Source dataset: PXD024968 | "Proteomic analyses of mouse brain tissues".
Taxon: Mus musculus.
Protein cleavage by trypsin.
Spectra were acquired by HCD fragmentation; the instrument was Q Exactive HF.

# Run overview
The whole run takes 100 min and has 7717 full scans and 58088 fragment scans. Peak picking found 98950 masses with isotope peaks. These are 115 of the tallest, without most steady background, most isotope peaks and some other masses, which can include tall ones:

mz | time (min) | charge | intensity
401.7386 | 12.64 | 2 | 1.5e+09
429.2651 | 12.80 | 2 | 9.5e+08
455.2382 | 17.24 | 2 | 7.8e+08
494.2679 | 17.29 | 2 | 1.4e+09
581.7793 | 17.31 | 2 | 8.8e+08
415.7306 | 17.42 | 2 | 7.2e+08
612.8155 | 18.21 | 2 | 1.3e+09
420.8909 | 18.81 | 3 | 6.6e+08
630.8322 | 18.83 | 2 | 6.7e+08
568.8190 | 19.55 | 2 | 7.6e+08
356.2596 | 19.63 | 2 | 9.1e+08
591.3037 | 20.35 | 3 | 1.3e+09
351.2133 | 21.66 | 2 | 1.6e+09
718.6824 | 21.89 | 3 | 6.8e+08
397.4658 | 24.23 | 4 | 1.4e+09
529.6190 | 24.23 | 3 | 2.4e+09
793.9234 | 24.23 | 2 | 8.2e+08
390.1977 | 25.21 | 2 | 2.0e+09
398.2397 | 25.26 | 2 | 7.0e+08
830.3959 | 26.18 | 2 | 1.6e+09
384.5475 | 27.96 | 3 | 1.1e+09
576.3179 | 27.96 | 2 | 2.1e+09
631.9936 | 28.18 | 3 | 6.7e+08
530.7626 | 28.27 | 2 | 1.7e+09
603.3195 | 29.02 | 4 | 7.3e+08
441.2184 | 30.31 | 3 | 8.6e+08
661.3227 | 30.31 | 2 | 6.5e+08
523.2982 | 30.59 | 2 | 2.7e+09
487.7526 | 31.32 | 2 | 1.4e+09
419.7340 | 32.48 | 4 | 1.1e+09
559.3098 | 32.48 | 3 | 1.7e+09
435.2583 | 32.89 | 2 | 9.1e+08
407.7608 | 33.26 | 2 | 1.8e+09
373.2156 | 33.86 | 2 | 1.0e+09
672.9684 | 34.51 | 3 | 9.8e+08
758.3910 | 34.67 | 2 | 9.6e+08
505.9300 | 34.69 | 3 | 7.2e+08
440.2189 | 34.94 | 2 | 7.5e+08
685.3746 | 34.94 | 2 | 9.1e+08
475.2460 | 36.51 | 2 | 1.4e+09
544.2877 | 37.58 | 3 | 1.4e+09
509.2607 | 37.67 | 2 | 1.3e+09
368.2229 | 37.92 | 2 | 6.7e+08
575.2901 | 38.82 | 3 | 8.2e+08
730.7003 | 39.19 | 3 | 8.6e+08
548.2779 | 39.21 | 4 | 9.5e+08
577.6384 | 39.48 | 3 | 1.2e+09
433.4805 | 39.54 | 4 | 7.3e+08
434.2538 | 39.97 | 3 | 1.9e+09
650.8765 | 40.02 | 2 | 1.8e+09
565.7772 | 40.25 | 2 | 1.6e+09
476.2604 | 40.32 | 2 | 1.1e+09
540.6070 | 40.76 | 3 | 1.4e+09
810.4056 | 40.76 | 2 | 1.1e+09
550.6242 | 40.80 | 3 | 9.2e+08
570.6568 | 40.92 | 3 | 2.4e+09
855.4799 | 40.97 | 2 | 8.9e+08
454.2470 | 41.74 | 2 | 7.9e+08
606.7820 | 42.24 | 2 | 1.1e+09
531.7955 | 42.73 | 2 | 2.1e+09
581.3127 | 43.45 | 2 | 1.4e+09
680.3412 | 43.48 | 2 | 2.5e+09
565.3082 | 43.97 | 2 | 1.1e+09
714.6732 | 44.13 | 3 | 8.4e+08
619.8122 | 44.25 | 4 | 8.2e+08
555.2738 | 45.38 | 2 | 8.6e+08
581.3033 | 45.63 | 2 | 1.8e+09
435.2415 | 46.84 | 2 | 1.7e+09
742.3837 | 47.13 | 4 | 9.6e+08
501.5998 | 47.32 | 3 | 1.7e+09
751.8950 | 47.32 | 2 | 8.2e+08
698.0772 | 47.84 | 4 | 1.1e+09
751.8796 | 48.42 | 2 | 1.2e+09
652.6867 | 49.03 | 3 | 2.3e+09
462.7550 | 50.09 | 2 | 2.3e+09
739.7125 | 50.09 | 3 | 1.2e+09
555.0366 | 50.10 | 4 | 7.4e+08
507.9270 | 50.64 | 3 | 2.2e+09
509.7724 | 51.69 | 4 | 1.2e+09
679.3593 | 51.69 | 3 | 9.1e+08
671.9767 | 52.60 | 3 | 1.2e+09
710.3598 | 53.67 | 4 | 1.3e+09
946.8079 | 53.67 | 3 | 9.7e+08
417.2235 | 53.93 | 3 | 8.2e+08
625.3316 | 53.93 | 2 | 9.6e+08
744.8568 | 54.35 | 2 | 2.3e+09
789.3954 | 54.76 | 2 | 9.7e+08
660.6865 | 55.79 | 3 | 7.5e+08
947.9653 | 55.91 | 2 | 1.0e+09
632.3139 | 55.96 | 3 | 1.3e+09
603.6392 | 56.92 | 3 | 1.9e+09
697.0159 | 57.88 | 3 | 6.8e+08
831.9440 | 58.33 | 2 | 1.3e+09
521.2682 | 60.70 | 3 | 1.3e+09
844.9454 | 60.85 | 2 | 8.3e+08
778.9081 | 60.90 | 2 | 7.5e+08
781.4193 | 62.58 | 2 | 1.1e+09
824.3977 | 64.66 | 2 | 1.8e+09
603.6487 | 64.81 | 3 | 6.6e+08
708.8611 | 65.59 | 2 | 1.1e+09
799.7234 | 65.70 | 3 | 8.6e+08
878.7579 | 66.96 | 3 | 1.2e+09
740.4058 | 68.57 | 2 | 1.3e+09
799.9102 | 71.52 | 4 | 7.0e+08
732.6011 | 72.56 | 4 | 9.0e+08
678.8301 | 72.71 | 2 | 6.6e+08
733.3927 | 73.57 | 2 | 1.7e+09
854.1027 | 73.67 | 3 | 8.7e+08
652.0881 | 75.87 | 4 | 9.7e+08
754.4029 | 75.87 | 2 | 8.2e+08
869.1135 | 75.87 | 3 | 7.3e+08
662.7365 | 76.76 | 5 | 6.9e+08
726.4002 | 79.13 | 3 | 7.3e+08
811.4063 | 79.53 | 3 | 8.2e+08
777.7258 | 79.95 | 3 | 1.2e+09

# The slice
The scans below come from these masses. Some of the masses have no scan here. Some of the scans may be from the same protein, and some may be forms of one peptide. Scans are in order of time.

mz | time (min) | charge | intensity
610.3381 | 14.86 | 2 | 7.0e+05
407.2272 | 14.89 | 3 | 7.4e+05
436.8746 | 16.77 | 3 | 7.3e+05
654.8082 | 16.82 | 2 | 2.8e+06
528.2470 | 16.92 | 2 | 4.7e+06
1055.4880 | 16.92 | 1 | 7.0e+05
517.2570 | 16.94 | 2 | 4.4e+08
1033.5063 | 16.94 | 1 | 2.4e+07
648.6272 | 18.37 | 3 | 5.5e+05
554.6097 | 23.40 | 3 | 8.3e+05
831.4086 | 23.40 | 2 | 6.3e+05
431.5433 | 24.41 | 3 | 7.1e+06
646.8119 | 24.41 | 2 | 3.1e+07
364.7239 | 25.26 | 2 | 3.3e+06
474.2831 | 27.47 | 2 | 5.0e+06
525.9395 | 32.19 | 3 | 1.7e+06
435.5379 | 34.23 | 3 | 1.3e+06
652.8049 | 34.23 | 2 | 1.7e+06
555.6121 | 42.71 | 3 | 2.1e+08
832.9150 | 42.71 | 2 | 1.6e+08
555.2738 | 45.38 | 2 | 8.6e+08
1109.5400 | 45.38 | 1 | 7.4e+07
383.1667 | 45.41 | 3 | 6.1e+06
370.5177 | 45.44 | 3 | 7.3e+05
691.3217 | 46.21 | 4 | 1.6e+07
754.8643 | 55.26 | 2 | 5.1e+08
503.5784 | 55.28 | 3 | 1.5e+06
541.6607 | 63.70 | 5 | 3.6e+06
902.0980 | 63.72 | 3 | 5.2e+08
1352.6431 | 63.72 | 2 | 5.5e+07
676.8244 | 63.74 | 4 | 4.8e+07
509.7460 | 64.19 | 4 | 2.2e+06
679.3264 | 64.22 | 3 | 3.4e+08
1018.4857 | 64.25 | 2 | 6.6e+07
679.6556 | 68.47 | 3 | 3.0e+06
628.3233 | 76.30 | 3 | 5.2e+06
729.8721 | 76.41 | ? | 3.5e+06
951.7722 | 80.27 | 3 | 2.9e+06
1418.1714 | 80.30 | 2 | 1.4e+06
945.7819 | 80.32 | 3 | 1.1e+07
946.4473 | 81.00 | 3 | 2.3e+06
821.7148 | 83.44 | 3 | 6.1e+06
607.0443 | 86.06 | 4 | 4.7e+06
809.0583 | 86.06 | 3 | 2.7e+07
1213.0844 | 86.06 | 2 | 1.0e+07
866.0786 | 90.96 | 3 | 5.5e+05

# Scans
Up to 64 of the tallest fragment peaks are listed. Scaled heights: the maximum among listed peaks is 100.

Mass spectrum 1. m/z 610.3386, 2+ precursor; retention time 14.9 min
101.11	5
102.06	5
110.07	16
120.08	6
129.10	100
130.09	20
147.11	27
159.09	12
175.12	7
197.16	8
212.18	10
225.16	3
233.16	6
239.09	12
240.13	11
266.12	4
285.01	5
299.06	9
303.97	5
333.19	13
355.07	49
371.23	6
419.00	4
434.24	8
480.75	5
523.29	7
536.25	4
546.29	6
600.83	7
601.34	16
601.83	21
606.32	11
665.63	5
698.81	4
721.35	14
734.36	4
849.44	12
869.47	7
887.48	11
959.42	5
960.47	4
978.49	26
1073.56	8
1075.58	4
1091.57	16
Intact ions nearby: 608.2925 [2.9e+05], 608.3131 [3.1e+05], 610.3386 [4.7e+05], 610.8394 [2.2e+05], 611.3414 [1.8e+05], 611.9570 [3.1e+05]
Best match: KLEKDTATWK, very high
Peak labels: 147.11 y1 | 333.19 y2 | 434.24 y3 | 606.32 y5 | 721.35 y6 | 849.44 y7 | 978.49 y8 | 1091.57 y9 | 546.29 y9^2 | 371.23 b3 | 887.48 b8 | 1073.56 b9 | 129.10 y1-H2O | 130.09 y1-NH3 | 960.47 y8-H2O | 480.75 y8-H2O^2 | 225.16 b2-NH3 | 869.47 b8-H2O | 101.11 a1 | 601.83 parent-NH3^2 | 102.06 immonium E | 159.09 immonium W

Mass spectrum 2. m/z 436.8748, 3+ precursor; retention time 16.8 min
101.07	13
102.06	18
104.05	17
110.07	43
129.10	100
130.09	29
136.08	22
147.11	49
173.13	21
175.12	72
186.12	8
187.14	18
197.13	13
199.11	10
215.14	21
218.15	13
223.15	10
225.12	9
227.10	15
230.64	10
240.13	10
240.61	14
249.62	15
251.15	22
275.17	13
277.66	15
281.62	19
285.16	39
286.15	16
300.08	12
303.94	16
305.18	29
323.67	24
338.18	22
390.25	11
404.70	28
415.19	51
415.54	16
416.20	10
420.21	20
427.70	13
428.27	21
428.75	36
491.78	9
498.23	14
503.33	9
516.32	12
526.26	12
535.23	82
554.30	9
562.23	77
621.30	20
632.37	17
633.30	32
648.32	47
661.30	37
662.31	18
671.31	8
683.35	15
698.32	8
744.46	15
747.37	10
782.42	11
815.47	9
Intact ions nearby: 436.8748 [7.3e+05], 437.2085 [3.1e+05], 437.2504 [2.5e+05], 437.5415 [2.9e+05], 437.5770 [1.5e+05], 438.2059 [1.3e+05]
Best match: REEM[Oxidation]VLDDSAK, very high
Peak labels: 147.11 y1 | 218.15 y2 | 305.18 y3 | 420.21 y4 | 535.23 y5 | 648.32 y6 | 286.15 b2 | 415.19 b3 | 562.23 b4 | 281.62 b4^2 | 661.30 b5 | 129.10 y1-H2O | 130.09 y1-NH3 | 498.23 b4-CH4SO | 633.30 a5 | 415.54 parent-CH4SO^3 | 102.06 immonium E | 104.05 immonium M

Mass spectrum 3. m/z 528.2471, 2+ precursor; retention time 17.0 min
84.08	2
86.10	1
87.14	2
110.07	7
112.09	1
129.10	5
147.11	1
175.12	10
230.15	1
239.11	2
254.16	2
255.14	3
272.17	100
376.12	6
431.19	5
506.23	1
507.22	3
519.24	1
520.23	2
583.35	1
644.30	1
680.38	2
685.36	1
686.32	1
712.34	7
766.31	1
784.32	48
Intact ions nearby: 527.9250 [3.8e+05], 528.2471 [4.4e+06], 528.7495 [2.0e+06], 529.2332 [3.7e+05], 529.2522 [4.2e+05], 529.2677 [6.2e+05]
Best match: HTDPVPDPR with a sodium ion in place of a proton (+21.982 Da); the site is not settled, high
Peak labels: 175.12 y1 | 272.17 y2 | 680.38 y6 | 239.11 b2 | 376.12 b3 | 784.32 b7 | 254.16 y2-H2O | 255.14 y2-NH3 | 766.31 b7-H2O | 519.24 parent-H2O^2 | 431.19 int D[Cation:Na]PVP | 110.07 immonium H | 112.09 immonium R-NH3

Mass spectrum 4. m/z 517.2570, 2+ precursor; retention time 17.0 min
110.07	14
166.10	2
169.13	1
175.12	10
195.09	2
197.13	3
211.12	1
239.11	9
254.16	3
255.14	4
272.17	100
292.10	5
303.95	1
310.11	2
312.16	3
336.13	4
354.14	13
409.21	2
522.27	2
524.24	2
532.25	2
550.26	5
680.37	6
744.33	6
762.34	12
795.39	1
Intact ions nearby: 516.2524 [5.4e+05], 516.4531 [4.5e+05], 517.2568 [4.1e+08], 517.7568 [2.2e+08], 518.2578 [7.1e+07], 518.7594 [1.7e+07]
Relative to scan 3, the neutral mass is about 21.98 Da lighter. Shared peaks include scan 3's b2, y1, y2 and y6. Shifted by that mass: scan 3's b3 to 354.14, b7 to 762.34.
Best match: HTDPVPDPR, very high
Peak labels: 175.12 y1 | 272.17 y2 | 680.37 y6 | 795.39 y7 | 239.11 b2 | 354.14 b3 | 550.26 b5 | 762.34 b7 | 254.16 y2-H2O | 255.14 y2-NH3 | 336.13 b3-H2O | 532.25 b5-H2O | 744.33 b7-H2O | 211.12 a2 | 522.27 a5 | 169.13 int PV-CO | 197.13 int PV | 312.16 int DPV | 409.21 int DPVP | 110.07 immonium H

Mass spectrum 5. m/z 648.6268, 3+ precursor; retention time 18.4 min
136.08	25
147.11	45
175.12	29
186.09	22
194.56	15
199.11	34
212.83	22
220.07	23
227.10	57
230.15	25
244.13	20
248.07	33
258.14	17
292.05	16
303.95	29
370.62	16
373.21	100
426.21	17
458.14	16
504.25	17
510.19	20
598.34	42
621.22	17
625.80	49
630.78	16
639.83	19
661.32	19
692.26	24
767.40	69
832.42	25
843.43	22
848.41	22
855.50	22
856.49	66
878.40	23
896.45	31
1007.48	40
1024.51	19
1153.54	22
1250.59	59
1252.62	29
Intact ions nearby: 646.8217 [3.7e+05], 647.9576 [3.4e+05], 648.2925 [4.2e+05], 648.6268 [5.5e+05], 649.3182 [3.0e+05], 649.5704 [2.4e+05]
Best match: C[Carbamidomethyl]STSGQAPEQEGSLHPEK selected as M+2, very high
Peak labels: 147.11 y1 | 373.21 y3 | 767.40 y7 | 896.45 y8 | 1024.51 y9 | 1153.54 y10 | 1250.59 y11 | 625.80 y11^2 | 661.32 y12^2 | 248.07 b2 | 621.22 b6 | 692.26 b7 | 258.14 y2-H2O | 1007.48 y9-NH3 | 504.25 y9-NH3^2 | 220.07 a2 | 186.09 int GQ | 199.11 int PE-CO | 227.10 int PE

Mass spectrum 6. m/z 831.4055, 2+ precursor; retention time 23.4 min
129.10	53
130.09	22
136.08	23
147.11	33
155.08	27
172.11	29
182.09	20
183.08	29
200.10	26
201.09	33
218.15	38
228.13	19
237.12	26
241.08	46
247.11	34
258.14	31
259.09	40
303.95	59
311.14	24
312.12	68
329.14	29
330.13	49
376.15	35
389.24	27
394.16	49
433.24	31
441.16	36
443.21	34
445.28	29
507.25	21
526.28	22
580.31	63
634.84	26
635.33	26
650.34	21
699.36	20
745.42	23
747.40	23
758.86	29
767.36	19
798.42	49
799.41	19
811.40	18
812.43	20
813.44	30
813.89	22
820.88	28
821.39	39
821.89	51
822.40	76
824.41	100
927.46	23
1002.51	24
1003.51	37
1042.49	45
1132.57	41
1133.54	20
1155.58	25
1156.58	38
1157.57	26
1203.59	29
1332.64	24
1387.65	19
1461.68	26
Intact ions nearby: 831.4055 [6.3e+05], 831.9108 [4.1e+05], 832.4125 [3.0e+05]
Best match: YTELLDEHRTEQK, high
Peak labels: 147.11 y1 | 798.42 y6 | 927.46 y7 | 1042.49 y8 | 1155.58 y9 | 634.84 y10^2 | 699.36 y11^2 | 394.16 b3 | 507.25 b4 | 1157.57 b9 | 1387.65 b11 | 129.10 y1-H2O | 130.09 y1-NH3 | 258.14 y2-NH3 | 247.11 b2-H2O | 376.15 b3-H2O | 237.12 a2 | 822.40 parent-H2O^2 | 136.08 immonium Y

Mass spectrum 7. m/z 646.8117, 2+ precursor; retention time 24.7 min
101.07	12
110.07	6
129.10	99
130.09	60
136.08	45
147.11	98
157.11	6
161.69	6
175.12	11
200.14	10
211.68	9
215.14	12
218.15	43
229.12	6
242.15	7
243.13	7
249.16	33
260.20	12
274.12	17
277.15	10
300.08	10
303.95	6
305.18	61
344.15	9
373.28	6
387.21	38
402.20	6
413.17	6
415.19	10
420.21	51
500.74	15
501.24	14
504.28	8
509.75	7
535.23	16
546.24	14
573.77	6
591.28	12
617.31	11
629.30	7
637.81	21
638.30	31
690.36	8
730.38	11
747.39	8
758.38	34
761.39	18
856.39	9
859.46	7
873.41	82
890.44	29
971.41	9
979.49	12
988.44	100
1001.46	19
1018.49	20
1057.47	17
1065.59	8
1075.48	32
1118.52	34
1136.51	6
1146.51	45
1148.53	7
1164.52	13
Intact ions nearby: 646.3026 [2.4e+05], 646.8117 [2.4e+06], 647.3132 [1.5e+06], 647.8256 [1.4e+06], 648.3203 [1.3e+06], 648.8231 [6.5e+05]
Against scan 2, the neutral mass is about 15.99 Da lighter. Recurring here: scan 2's b3, y1, y2, y3, y4 and y5. Moved by the same mass: that scan's b4 to 546.24.
Best match: REEMVLDDSAK, very high
Peak labels: 147.11 y1 | 218.15 y2 | 305.18 y3 | 420.21 y4 | 535.23 y5 | 747.39 y7 | 1136.51 y10 | 415.19 b3 | 546.24 b4 | 758.38 b6 | 873.41 b7 | 988.44 b8 | 1075.48 b9 | 1146.51 b10 | 573.77 b10^2 | 129.10 y1-H2O | 130.09 y1-NH3 | 200.14 y2-H2O | 402.20 y4-H2O | 1118.52 y10-H2O | 856.39 b7-NH3 | 971.41 b8-NH3 | 1057.47 b9-H2O | 637.81 parent-H2O^2 | 638.30 parent-NH3^2 | 229.12 int LD | 344.15 int LDD

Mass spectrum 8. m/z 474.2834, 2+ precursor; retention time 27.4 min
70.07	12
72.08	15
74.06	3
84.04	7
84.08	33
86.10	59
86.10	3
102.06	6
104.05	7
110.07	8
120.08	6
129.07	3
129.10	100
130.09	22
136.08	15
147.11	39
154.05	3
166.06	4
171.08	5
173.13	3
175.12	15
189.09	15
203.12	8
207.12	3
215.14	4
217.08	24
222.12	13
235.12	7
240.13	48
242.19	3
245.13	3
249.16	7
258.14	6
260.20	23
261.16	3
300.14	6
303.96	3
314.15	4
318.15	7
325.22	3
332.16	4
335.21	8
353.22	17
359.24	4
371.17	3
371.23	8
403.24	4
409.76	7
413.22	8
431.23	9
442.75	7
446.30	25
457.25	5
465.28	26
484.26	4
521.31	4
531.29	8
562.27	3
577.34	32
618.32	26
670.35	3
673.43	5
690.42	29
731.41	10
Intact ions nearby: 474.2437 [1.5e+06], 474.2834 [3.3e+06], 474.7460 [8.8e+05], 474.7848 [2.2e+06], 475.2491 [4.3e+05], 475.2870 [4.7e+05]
Best match: EKIMSVIK, very high
Peak labels: 147.11 y1 | 260.20 y2 | 446.30 y4 | 577.34 y5 | 690.42 y6 | 409.76 y7^2 | 258.14 b2 | 371.23 b3 | 129.10 y1-H2O | 130.09 y1-NH3 | 242.19 y2-H2O | 215.14 y4-NH3^2 | 240.13 b2-H2O | 353.22 b3-H2O | 484.26 b4-H2O | 102.06 a1 | 465.28 parent-H2O^2 | 245.13 int IM | 300.14 int MSV-H2O | 314.15 int IMS-H2O | 318.15 int MSV | 332.16 int IMS | 431.23 int IMSV | 72.08 immonium V | 84.04 immonium E-H2O | 84.08 immonium K-NH3 | 86.10 immonium L/I | 104.05 immonium M

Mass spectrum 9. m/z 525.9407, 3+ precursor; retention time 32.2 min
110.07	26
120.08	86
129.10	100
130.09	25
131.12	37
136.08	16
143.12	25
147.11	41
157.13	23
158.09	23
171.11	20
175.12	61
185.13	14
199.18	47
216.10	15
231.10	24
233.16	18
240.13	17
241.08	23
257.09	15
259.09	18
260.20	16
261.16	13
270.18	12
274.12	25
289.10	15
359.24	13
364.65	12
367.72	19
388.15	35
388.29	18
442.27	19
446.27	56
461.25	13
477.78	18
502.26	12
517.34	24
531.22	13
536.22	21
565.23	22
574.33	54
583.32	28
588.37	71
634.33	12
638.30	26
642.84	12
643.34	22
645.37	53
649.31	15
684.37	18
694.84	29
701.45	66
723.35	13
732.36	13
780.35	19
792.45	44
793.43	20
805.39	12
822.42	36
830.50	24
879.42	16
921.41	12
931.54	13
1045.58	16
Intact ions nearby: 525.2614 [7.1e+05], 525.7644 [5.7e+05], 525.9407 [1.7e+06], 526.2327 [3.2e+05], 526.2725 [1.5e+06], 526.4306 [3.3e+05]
Best match: LC[Carbamidomethyl]QENTELAEKLK, very high
Peak labels: 147.11 y1 | 260.20 y2 | 388.29 y3 | 517.34 y4 | 588.37 y5 | 701.45 y6 | 830.50 y7 | 931.54 y8 | 1045.58 y9 | 274.12 b2 | 531.22 b4 | 129.10 y1-H2O | 130.09 y1-NH3 | 642.84 y11-H2O^2 | 643.34 y11-NH3^2 | 723.35 y12-NH3^2 | 442.27 int LAEK

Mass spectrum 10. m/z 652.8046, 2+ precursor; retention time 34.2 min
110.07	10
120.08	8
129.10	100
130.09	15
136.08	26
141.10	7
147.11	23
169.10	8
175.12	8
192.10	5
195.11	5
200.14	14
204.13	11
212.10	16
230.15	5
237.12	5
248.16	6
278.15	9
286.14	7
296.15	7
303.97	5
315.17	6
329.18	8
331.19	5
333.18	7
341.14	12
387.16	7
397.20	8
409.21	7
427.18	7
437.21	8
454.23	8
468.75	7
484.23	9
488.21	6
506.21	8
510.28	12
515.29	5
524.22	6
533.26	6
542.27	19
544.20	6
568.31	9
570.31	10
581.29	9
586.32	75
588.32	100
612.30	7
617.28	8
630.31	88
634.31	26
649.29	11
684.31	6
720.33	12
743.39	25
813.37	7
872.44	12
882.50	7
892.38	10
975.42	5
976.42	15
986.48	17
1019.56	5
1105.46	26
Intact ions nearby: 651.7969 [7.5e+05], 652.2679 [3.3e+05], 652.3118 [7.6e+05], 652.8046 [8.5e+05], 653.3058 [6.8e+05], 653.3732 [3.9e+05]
Best match: AKEYEC[Carbamidomethyl]FVMK, very high
Peak labels: 147.11 y1 | 278.15 y2 | 684.31 y5 | 813.37 y6 | 976.42 y7 | 1105.46 y8 | 617.28 y9^2 | 200.14 b2 | 329.18 b3 | 129.10 y1-H2O | 130.09 y1-NH3 | 120.08 immonium F | 136.08 immonium Y
Probably mixed in: YGPNELPAEEGK [z=2] - 204.13 y2 | 333.18 y3 | 533.26 y5 | 630.31 y6 | 743.39 y7 | 872.44 y8

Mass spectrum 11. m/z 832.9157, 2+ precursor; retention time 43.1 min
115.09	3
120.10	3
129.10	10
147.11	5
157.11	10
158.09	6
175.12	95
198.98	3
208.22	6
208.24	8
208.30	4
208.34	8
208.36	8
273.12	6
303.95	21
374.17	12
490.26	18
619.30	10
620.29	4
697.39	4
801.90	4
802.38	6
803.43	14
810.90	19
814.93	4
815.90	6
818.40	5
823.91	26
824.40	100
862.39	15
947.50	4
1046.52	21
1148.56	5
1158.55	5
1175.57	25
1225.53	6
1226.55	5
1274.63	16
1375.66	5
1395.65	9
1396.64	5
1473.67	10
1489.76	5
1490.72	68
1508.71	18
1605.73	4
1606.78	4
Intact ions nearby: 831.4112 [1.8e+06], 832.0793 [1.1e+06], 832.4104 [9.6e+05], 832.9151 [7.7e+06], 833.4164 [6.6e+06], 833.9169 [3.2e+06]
Best match: RIGIFSENEEVTDR, very high
Peak labels: 175.12 y1 | 490.26 y4 | 619.30 y5 | 862.39 y7 | 1225.53 y10 | 1508.71 y13 | 803.43 b7 | 1046.52 b9 | 1175.57 b10 | 1274.63 b11 | 1490.72 b13 | 157.11 y1-H2O | 158.09 y1-NH3 | 273.12 y2-NH3 | 374.17 y3-NH3 | 1473.67 b13-NH3 | 823.91 parent-H2O^2 | 824.40 parent-NH3^2

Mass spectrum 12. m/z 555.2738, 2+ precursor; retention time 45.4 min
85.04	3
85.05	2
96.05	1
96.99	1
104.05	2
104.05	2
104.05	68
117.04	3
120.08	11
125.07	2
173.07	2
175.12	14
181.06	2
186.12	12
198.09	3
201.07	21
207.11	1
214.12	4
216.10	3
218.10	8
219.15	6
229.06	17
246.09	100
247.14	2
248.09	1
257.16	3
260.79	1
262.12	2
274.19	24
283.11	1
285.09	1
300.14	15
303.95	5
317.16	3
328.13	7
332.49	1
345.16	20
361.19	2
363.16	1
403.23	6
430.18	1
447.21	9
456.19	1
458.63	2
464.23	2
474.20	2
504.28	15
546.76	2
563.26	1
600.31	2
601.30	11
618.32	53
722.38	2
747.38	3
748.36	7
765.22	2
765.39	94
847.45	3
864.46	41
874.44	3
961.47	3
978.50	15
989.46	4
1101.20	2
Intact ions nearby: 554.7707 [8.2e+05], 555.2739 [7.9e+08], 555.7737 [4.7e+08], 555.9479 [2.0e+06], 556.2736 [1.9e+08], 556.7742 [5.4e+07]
Best match: MNVFNTEVR, very high
Peak labels: 175.12 y1 | 274.19 y2 | 403.23 y3 | 504.28 y4 | 618.32 y5 | 765.39 y6 | 864.46 y7 | 978.50 y8 | 246.09 b2 | 345.16 b3 | 257.16 y2-NH3 | 600.31 y5-H2O | 601.30 y5-NH3 | 747.38 y6-H2O | 748.36 y6-NH3 | 961.47 y8-NH3 | 229.06 b2-NH3 | 328.13 b3-NH3 | 218.10 a2 | 317.16 a3 | 546.76 parent-NH3^2 | 186.12 int NV-CO | 198.09 int NT-H2O | 214.12 int NV | 216.10 int NT | 219.15 int VF-CO | 247.14 int VF | 262.12 int FN | 361.19 int NVF | 363.16 int FNT | 104.05 immonium M | 120.08 immonium F

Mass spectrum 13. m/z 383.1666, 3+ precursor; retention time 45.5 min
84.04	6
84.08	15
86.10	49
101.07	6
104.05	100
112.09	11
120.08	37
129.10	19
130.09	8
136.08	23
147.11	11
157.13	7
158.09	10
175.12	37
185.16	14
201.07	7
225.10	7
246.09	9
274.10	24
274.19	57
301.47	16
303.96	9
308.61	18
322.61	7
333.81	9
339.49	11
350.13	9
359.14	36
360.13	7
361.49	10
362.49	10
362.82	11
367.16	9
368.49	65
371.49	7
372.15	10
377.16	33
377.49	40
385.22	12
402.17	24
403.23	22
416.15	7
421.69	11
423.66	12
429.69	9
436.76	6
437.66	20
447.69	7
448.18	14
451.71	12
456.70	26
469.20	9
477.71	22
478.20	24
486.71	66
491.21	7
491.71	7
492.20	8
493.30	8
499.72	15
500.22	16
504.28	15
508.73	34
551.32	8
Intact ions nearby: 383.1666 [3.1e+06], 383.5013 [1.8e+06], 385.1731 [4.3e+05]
Best match: no confident match

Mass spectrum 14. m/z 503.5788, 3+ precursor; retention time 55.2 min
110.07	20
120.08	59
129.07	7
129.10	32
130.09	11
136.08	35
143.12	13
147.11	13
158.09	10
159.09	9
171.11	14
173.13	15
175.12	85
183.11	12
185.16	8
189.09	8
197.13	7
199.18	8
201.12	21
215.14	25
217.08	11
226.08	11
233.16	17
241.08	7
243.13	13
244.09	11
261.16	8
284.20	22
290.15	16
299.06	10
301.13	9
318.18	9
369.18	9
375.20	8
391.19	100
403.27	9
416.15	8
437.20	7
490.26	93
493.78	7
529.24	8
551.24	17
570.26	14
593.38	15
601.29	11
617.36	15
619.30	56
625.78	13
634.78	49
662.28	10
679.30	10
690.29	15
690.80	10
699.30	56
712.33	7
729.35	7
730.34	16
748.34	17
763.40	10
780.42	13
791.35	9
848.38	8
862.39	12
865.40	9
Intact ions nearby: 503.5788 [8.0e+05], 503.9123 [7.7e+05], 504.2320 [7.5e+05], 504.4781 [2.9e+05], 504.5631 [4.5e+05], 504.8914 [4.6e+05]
Compared with scan 11, this peptide measures about 156.10 Da lighter. Recurring here: scan 11's y1, y4, y5 and y7.
Best match: IGIFSENEEVTDR, very high
Peak labels: 175.12 y1 | 290.15 y2 | 391.19 y3 | 490.26 y4 | 619.30 y5 | 748.34 y6 | 862.39 y7 | 171.11 b2 | 284.20 b3 | 158.09 y1-NH3 | 601.29 y5-H2O | 730.34 y6-H2O | 143.12 a2 | 173.13 int VT-CO | 183.11 int VT-H2O | 189.09 int SE-CO | 201.12 int VT | 217.08 int SE | 226.08 int EN-H2O | 233.16 int IF-CO | 244.09 int EN | 261.16 int IF | 318.18 int GIF | 120.08 immonium F

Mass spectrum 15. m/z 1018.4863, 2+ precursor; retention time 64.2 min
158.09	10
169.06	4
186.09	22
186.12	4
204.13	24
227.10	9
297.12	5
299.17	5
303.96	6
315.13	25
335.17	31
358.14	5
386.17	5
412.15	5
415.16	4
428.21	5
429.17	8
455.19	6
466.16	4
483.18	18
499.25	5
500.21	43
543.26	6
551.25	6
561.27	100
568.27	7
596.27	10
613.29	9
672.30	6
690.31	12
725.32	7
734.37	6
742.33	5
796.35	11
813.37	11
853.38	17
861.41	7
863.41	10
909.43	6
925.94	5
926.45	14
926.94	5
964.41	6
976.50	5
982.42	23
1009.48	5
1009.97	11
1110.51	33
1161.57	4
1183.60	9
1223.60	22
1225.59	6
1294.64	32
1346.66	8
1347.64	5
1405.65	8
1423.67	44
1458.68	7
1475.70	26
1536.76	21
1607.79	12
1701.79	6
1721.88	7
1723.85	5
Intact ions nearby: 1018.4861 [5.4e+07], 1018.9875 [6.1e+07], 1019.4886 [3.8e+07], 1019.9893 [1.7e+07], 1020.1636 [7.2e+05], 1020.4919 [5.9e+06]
Best match: NAENAIEALKEYEPEMGK, very high
Peak labels: 204.13 y2 | 335.17 y3 | 561.27 y5 | 690.31 y6 | 853.38 y7 | 982.42 y8 | 1110.51 y9 | 1223.60 y10 | 1294.64 y11 | 1423.67 y12 | 1536.76 y13 | 1607.79 y14 | 925.94 y16^2 | 186.09 b2 | 315.13 b3 | 429.17 b4 | 500.21 b5 | 613.29 b6 | 742.33 b7 | 813.37 b8 | 926.45 b9 | 1183.60 b11 | 1346.66 b12 | 1475.70 b13 | 1701.79 b15 | 186.12 y2-H2O | 543.26 y5-H2O | 672.30 y6-H2O | 964.41 y8-H2O | 169.06 b2-NH3 | 297.12 b3-H2O | 412.15 b4-NH3 | 483.18 b5-NH3 | 596.27 b6-NH3 | 725.32 b7-NH3 | 796.35 b8-NH3 | 909.43 b9-NH3 | 1458.68 b13-NH3 | 158.09 a2 | 1009.48 parent-H2O^2 | 1009.97 parent-NH3^2 | 227.10 int EP | 299.17 int NAI | 358.14 int PEM | 386.17 int AENA | 415.16 int PEMG | 428.21 int ENAI

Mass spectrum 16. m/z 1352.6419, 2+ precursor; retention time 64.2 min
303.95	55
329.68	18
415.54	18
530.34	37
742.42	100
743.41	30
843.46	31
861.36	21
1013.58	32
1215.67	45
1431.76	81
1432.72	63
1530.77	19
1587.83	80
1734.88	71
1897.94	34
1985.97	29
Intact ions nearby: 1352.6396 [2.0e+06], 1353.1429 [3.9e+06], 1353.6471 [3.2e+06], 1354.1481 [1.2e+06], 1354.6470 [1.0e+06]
Best match: STEEC[Carbamidomethyl]LSYFGVSETTGLTPDQVKR, high
Peak labels: 530.34 y4 | 742.42 y6 | 843.46 y7 | 1013.58 y9 | 1215.67 y11 | 1431.76 y13 | 1587.83 y15 | 1734.88 y16 | 1897.94 y17

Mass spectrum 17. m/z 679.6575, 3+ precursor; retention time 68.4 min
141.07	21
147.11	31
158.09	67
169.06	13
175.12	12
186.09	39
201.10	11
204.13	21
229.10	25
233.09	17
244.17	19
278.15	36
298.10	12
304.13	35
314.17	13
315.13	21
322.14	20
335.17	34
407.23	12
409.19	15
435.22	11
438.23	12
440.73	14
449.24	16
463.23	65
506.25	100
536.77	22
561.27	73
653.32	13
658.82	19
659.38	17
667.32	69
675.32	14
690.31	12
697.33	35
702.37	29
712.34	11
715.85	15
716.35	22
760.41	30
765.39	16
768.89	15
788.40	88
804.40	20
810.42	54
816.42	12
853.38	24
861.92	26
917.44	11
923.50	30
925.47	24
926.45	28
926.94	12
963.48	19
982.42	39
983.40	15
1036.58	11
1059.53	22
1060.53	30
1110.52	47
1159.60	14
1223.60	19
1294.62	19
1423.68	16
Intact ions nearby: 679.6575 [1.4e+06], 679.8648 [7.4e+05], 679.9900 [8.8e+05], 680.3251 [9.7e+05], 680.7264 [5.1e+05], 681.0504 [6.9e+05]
Against scan 15, this peptide measures about 0.99 Da heavier. The peaks in common include scan 15's y5, y6, y7, y8, y9, y10, y11 and y12. Moved by the same mass, divided by the ion's charge: that scan's y16^2 to 926.45.
Best match: NAEN[Deamidated]AIEALKEYEPEMGK, high; else NAENAIEALKEYEPEMGK selected as M+1, very low
A deamidated peptide is hard to tell from a heavier isotope of the unmodified one.
Peak labels for the leading candidate: 147.11 y1 | 204.13 y2 | 335.17 y3 | 561.27 y5 | 690.31 y6 | 853.38 y7 | 982.42 y8 | 1110.52 y9 | 1223.60 y10 | 1294.62 y11 | 1423.68 y12 | 712.34 y12^2 | 768.89 y13^2 | 804.40 y14^2 | 861.92 y15^2 | 926.45 y16^2 | 186.09 b2 | 315.13 b3 | 917.44 y16-H2O^2 | 169.06 b2-NH3 | 298.10 b3-NH3 | 158.09 a2 | 314.17 int AIE

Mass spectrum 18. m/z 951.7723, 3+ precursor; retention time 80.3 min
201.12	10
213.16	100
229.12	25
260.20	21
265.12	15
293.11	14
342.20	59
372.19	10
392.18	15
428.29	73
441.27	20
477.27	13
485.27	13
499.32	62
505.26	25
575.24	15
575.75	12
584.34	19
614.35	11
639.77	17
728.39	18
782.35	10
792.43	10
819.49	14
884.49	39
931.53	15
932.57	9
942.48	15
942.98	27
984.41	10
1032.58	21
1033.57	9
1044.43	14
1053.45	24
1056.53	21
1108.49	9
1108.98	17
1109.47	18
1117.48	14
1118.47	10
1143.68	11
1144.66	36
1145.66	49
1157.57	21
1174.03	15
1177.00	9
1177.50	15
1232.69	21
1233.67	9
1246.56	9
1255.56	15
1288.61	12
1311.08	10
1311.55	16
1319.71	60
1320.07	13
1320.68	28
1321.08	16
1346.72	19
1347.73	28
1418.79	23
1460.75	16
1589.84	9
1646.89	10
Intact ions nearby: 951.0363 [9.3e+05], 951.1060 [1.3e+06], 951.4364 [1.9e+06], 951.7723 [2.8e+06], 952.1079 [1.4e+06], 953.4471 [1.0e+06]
Best match: IVEYLQSYDEITAM[Oxidation]TGDGVNDAPALK + an aluminium ion in place of three protons (+23.958 Da) (site open), low
Peak labels: 260.20 y2 | 428.29 y4 | 499.32 y5 | 614.35 y6 | 728.39 y7 | 884.49 y9 | 1056.53 y11 | 1157.57 y12 | 1321.08 y24^2 | 213.16 b2 | 342.20 b3 | 505.26 b4 | 1117.48 b9-H2O | 477.27 a4 | 392.18 int VEY

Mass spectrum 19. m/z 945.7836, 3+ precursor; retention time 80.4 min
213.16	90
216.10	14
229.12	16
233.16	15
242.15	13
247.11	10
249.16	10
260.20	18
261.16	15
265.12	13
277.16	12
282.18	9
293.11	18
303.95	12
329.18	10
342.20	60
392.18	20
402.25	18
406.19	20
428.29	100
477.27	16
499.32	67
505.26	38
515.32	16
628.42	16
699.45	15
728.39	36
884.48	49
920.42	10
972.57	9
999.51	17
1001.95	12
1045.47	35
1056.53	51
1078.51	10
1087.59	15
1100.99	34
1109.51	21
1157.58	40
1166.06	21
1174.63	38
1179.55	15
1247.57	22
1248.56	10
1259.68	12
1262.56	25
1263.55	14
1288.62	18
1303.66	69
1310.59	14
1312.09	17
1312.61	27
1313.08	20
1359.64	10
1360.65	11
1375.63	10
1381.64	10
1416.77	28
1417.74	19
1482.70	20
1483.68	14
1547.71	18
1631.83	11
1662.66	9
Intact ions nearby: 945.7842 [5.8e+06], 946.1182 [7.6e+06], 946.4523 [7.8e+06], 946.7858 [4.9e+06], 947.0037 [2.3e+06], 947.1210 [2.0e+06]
Best match: IVEYLQSYDEITAMTGDGVNDAPALK with a sodium ion in place of a proton (+21.982 Da) (unlocalised), high
Peak labels: 260.20 y2 | 428.29 y4 | 499.32 y5 | 728.39 y7 | 884.48 y9 | 999.51 y10 | 1056.53 y11 | 1157.58 y12 | 1288.62 y13 | 1359.64 y14 | 920.42 y18^2 | 1001.95 y19^2 | 1045.47 y20^2 | 1247.57 y23^2 | 1312.09 y24^2 | 213.16 b2 | 342.20 b3 | 505.26 b4 | 1262.56 b10 | 1375.63 b11 | 1547.71 b13 | 1100.99 y21-NH3^2 | 477.27 a4 | 216.10 int QS | 229.12 int VE | 242.15 int LQ | 249.16 int YL-CO | 265.12 int EY-CO | 277.16 int YL | 282.18 int PAL | 293.11 int EY | 329.18 int LQS | 392.18 int VEY | 406.19 int EYL | 1360.65 y14+i

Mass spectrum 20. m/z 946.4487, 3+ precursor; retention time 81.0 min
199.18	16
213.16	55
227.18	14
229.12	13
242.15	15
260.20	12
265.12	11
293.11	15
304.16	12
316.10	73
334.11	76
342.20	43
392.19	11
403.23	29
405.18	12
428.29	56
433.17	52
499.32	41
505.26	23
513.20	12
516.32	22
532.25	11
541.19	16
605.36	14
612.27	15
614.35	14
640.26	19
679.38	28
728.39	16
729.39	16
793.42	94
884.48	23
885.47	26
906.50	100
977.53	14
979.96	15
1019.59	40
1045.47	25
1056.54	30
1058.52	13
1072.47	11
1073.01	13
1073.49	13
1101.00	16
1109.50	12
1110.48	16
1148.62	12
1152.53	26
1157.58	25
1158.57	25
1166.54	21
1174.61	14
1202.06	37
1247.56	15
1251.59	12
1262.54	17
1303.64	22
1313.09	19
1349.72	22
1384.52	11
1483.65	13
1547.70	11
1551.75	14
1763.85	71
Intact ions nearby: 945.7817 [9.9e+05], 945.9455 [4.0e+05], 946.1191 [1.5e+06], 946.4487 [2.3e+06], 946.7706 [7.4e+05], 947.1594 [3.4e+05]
Best match: IVEYLQSYDEITAMTGDGVNDAPALK + an aluminium ion in place of three protons (+23.958 Da) (site open), low
Peak labels: 260.20 y2 | 428.29 y4 | 499.32 y5 | 614.35 y6 | 728.39 y7 | 884.48 y9 | 1056.54 y11 | 1157.58 y12 | 1110.48 y21^2 | 1313.09 y24^2 | 213.16 b2 | 342.20 b3 | 505.26 b4 | 729.39 b6-NH3 | 405.18 int TAMT

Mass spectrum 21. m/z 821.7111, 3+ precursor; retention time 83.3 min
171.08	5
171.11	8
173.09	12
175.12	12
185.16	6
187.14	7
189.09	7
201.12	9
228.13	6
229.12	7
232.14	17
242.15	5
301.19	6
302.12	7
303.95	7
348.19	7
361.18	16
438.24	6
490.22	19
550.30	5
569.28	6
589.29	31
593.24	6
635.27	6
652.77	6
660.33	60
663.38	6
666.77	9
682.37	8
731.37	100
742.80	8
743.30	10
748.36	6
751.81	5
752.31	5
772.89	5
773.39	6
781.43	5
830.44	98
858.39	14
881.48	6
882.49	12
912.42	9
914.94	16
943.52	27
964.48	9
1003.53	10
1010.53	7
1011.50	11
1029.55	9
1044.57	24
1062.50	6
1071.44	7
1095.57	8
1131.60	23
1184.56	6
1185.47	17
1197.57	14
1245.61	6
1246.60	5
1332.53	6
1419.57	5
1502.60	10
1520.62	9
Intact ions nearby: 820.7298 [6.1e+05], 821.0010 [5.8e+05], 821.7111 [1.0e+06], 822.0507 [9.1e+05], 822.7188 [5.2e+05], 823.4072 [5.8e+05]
Best match: TASEM[Oxidation]VLADDNFSTIVAAVEEGR, carrying a sodium ion in place of a proton (+21.982 Da) at an undetermined site, high
Peak labels: 175.12 y1 | 232.14 y2 | 361.18 y3 | 490.22 y4 | 589.29 y5 | 660.33 y6 | 731.37 y7 | 830.44 y8 | 943.52 y9 | 1044.57 y10 | 1131.60 y11 | 858.39 y16^2 | 914.94 y17^2 | 964.48 y18^2 | 173.09 b2 | 635.27 b6 | 748.36 b7 | 1185.47 b11 | 1332.53 b12 | 1419.57 b13 | 1520.62 b14 | 1502.60 b14-H2O | 171.08 int ST-H2O | 171.11 int VA | 189.09 int ST | 201.12 int VE-CO | 229.12 int VE | 242.15 int VAA

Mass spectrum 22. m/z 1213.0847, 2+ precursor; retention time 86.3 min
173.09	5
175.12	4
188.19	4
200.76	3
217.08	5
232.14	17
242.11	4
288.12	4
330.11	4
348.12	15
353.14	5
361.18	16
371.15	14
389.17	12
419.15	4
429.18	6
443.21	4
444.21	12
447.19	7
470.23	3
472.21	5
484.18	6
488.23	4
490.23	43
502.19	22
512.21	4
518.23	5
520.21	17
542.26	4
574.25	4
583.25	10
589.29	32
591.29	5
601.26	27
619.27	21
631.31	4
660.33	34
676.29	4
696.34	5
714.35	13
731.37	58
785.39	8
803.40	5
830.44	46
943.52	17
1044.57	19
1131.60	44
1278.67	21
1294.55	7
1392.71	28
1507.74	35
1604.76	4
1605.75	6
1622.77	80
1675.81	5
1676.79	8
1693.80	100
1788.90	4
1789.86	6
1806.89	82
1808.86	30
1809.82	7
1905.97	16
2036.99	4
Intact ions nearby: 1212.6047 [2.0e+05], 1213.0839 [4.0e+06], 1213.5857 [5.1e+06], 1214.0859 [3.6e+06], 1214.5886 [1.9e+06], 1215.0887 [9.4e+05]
Relative to scan 21, this peptide measures about 37.96 Da lighter. Shared peaks include that scan's y4, y5, y6, y7, y8, y9, y10 and y11. Shifted by that mass: that scan's b12 to 1294.55.
Best match: TASEMVLADDNFSTIVAAVEEGR, very high
Peak labels: 175.12 y1 | 232.14 y2 | 361.18 y3 | 490.23 y4 | 589.29 y5 | 660.33 y6 | 731.37 y7 | 830.44 y8 | 943.52 y9 | 1044.57 y10 | 1131.60 y11 | 1278.67 y12 | 1392.71 y13 | 1507.74 y14 | 1622.77 y15 | 1693.80 y16 | 1806.89 y17 | 1905.97 y18 | 2036.99 y19 | 173.09 b2 | 389.17 b4 | 520.21 b5 | 619.27 b6 | 803.40 b8 | 1294.55 b12 | 472.21 y4-H2O | 1604.76 y15-H2O | 1605.75 y15-NH3 | 1789.86 y17-NH3 | 242.11 b3-H2O | 371.15 b4-H2O | 502.19 b5-H2O | 601.26 b6-H2O | 714.35 b7-H2O | 785.39 b8-H2O | 1676.79 b16-H2O | 217.08 int SE | 288.12 int ASE | 330.11 int SEM-H2O | 348.12 int SEM | 447.19 int SEMV

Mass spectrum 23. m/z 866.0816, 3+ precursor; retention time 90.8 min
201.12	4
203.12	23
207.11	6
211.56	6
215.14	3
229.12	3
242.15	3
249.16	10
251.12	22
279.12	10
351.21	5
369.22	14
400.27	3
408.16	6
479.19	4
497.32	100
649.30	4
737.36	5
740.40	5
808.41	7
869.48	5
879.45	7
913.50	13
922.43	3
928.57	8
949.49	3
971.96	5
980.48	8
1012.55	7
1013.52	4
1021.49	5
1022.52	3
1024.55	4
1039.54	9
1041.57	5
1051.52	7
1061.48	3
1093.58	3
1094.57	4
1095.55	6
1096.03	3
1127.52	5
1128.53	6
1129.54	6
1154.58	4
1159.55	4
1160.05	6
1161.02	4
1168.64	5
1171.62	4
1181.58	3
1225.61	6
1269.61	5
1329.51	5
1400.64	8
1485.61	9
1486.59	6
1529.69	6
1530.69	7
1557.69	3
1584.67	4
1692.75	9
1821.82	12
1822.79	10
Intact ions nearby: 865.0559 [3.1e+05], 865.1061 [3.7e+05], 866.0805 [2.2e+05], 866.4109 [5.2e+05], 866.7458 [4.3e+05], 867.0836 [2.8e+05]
Best match: FMEYEMDLTFVGVVGMLDPPRK, carrying a sodium ion in place of a proton (+21.982 Da) at an undetermined site, low
Peak labels: 400.27 y3 | 497.32 y4 | 249.16 y4^2 | 913.50 y8 | 1012.55 y9 | 1168.64 y11 | 1013.52 y18^2 | 1159.55 y20^2 | 279.12 b2 | 408.16 b3 | 1329.51 b10 | 1485.61 b12 | 1584.67 b13 | 251.12 a2 | 201.12 int LD-CO | 215.14 int LT | 229.12 int LD | 351.21 int PPR | 1160.05 y20^2+i

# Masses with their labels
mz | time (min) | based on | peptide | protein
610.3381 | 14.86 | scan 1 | KLEKDTATWK | Txlnb
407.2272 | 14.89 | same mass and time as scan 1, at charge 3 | KLEKDTATWK | Txlnb
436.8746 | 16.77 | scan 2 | REEM[Oxidation]VLDDSAK | Atp2a1
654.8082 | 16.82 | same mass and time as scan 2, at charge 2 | REEM[Oxidation]VLDDSAK | Atp2a1
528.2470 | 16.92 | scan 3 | HTDPVPDPR with a sodium ion in place of a proton (+21.982 Da); the site is not settled | Atp2a1 (or a close relative)
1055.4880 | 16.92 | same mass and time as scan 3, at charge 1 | HTDPVPDPR plus a sodium ion in place of a proton (+21.982 Da), site not determined | Atp2a1 (or a close relative)
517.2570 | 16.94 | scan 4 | HTDPVPDPR | Atp2a1 (or a close relative)
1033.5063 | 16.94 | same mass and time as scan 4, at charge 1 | HTDPVPDPR | Atp2a1 (or a close relative)
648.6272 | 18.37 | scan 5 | C[Carbamidomethyl]STSGQAPEQEGSLHPEK selected as M+2 | Txlnb
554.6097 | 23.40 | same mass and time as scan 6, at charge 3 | YTELLDEHRTEQK | Txlnb
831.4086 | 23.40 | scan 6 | YTELLDEHRTEQK | Txlnb
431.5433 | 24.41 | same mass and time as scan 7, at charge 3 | REEMVLDDSAK | Atp2a1
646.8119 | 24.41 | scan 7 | REEMVLDDSAK | Atp2a1
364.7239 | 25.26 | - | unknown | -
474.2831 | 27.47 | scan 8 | EKIMSVIK | Atp2a1
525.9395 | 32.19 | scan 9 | LC[Carbamidomethyl]QENTELAEKLK | Txlnb
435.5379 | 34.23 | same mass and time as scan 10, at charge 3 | AKEYEC[Carbamidomethyl]FVMK | Txlnb
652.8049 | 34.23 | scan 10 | AKEYEC[Carbamidomethyl]FVMK | Txlnb
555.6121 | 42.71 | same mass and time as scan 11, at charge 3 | RIGIFSENEEVTDR | Atp2a1
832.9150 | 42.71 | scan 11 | RIGIFSENEEVTDR | Atp2a1
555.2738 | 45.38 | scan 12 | MNVFNTEVR | Atp2a1
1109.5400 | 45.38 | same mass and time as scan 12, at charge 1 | MNVFNTEVR | Atp2a1
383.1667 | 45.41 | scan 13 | unknown | -
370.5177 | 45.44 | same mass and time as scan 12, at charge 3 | MNVFNTEVR | Atp2a1
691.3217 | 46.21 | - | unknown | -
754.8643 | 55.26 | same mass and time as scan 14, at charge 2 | IGIFSENEEVTDR | Atp2a1
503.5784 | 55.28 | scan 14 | IGIFSENEEVTDR | Atp2a1
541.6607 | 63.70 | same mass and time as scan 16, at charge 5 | STEEC[Carbamidomethyl]LSYFGVSETTGLTPDQVKR | Atp2a1
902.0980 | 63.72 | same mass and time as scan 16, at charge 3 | STEEC[Carbamidomethyl]LSYFGVSETTGLTPDQVKR | Atp2a1
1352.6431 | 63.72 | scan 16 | STEEC[Carbamidomethyl]LSYFGVSETTGLTPDQVKR | Atp2a1
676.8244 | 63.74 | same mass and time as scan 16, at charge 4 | STEEC[Carbamidomethyl]LSYFGVSETTGLTPDQVKR | Atp2a1
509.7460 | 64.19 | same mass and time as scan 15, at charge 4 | NAENAIEALKEYEPEMGK | Atp2a1 (or a close relative)
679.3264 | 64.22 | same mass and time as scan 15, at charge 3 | NAENAIEALKEYEPEMGK | Atp2a1 (or a close relative)
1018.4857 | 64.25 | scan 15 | NAENAIEALKEYEPEMGK | Atp2a1 (or a close relative)
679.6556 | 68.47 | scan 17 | NAEN[Deamidated]AIEALKEYEPEMGK | Atp2a1 (or a close relative)
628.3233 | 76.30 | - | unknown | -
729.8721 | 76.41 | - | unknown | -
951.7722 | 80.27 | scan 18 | IVEYLQSYDEITAM[Oxidation]TGDGVNDAPALK, carrying an aluminium ion in place of three protons (+23.958 Da) at an undetermined site (only a guess) | Atp2a1, if the peptide is right
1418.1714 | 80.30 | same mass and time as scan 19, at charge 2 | IVEYLQSYDEITAMTGDGVNDAPALK with a sodium ion in place of a proton (+21.982 Da) (unlocalised) | Atp2a1
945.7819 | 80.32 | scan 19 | IVEYLQSYDEITAMTGDGVNDAPALK + a sodium ion in place of a proton (+21.982 Da) (site open) | Atp2a1
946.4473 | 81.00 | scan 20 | IVEYLQSYDEITAMTGDGVNDAPALK and an aluminium ion in place of three protons (+23.958 Da), position not fixed by the fragments (only a guess) | Atp2a1, if the peptide is right
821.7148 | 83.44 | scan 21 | TASEM[Oxidation]VLADDNFSTIVAAVEEGR + a sodium ion in place of a proton (+21.982 Da) (site open) | Atp2a1 (or a close relative)
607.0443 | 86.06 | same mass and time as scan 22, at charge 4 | TASEMVLADDNFSTIVAAVEEGR | Atp2a1 (or a close relative)
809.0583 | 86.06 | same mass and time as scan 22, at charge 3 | TASEMVLADDNFSTIVAAVEEGR | Atp2a1 (or a close relative)
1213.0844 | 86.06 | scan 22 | TASEMVLADDNFSTIVAAVEEGR | Atp2a1 (or a close relative)
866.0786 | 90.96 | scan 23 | FMEYEMDLTFVGVVGMLDPPRK with a sodium ion in place of a proton (+21.982 Da) (unlocalised) (only a guess) | Atp2a1, if the peptide is right

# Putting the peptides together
- Scans 1, 5, 6, 9 and 10: 5 peptides of Beta-taxilin (Txlnb, Q8VBT1). These scans cover residues 36-53, 172-184, 274-286, 400-409 and 430-439 of its 685 residues.
- Scans 2, 3, 4, 7, 8, 11, 12, 14, 15, 16, 17, 19, 21 and 22: 10 peptides of Sarcoplasmic/endoplasmic reticulum calcium ATPase 1 (Atp2a1, Q8R429). These scans cover residues 8-31, 111-128, 190-198, 452-460, 543-550, 573-583, 638-651, 687-712 and 729-751 of its 994 residues. 3 of the peptides could also come from a close relative. Scans 18, 20 and 23 may belong here too.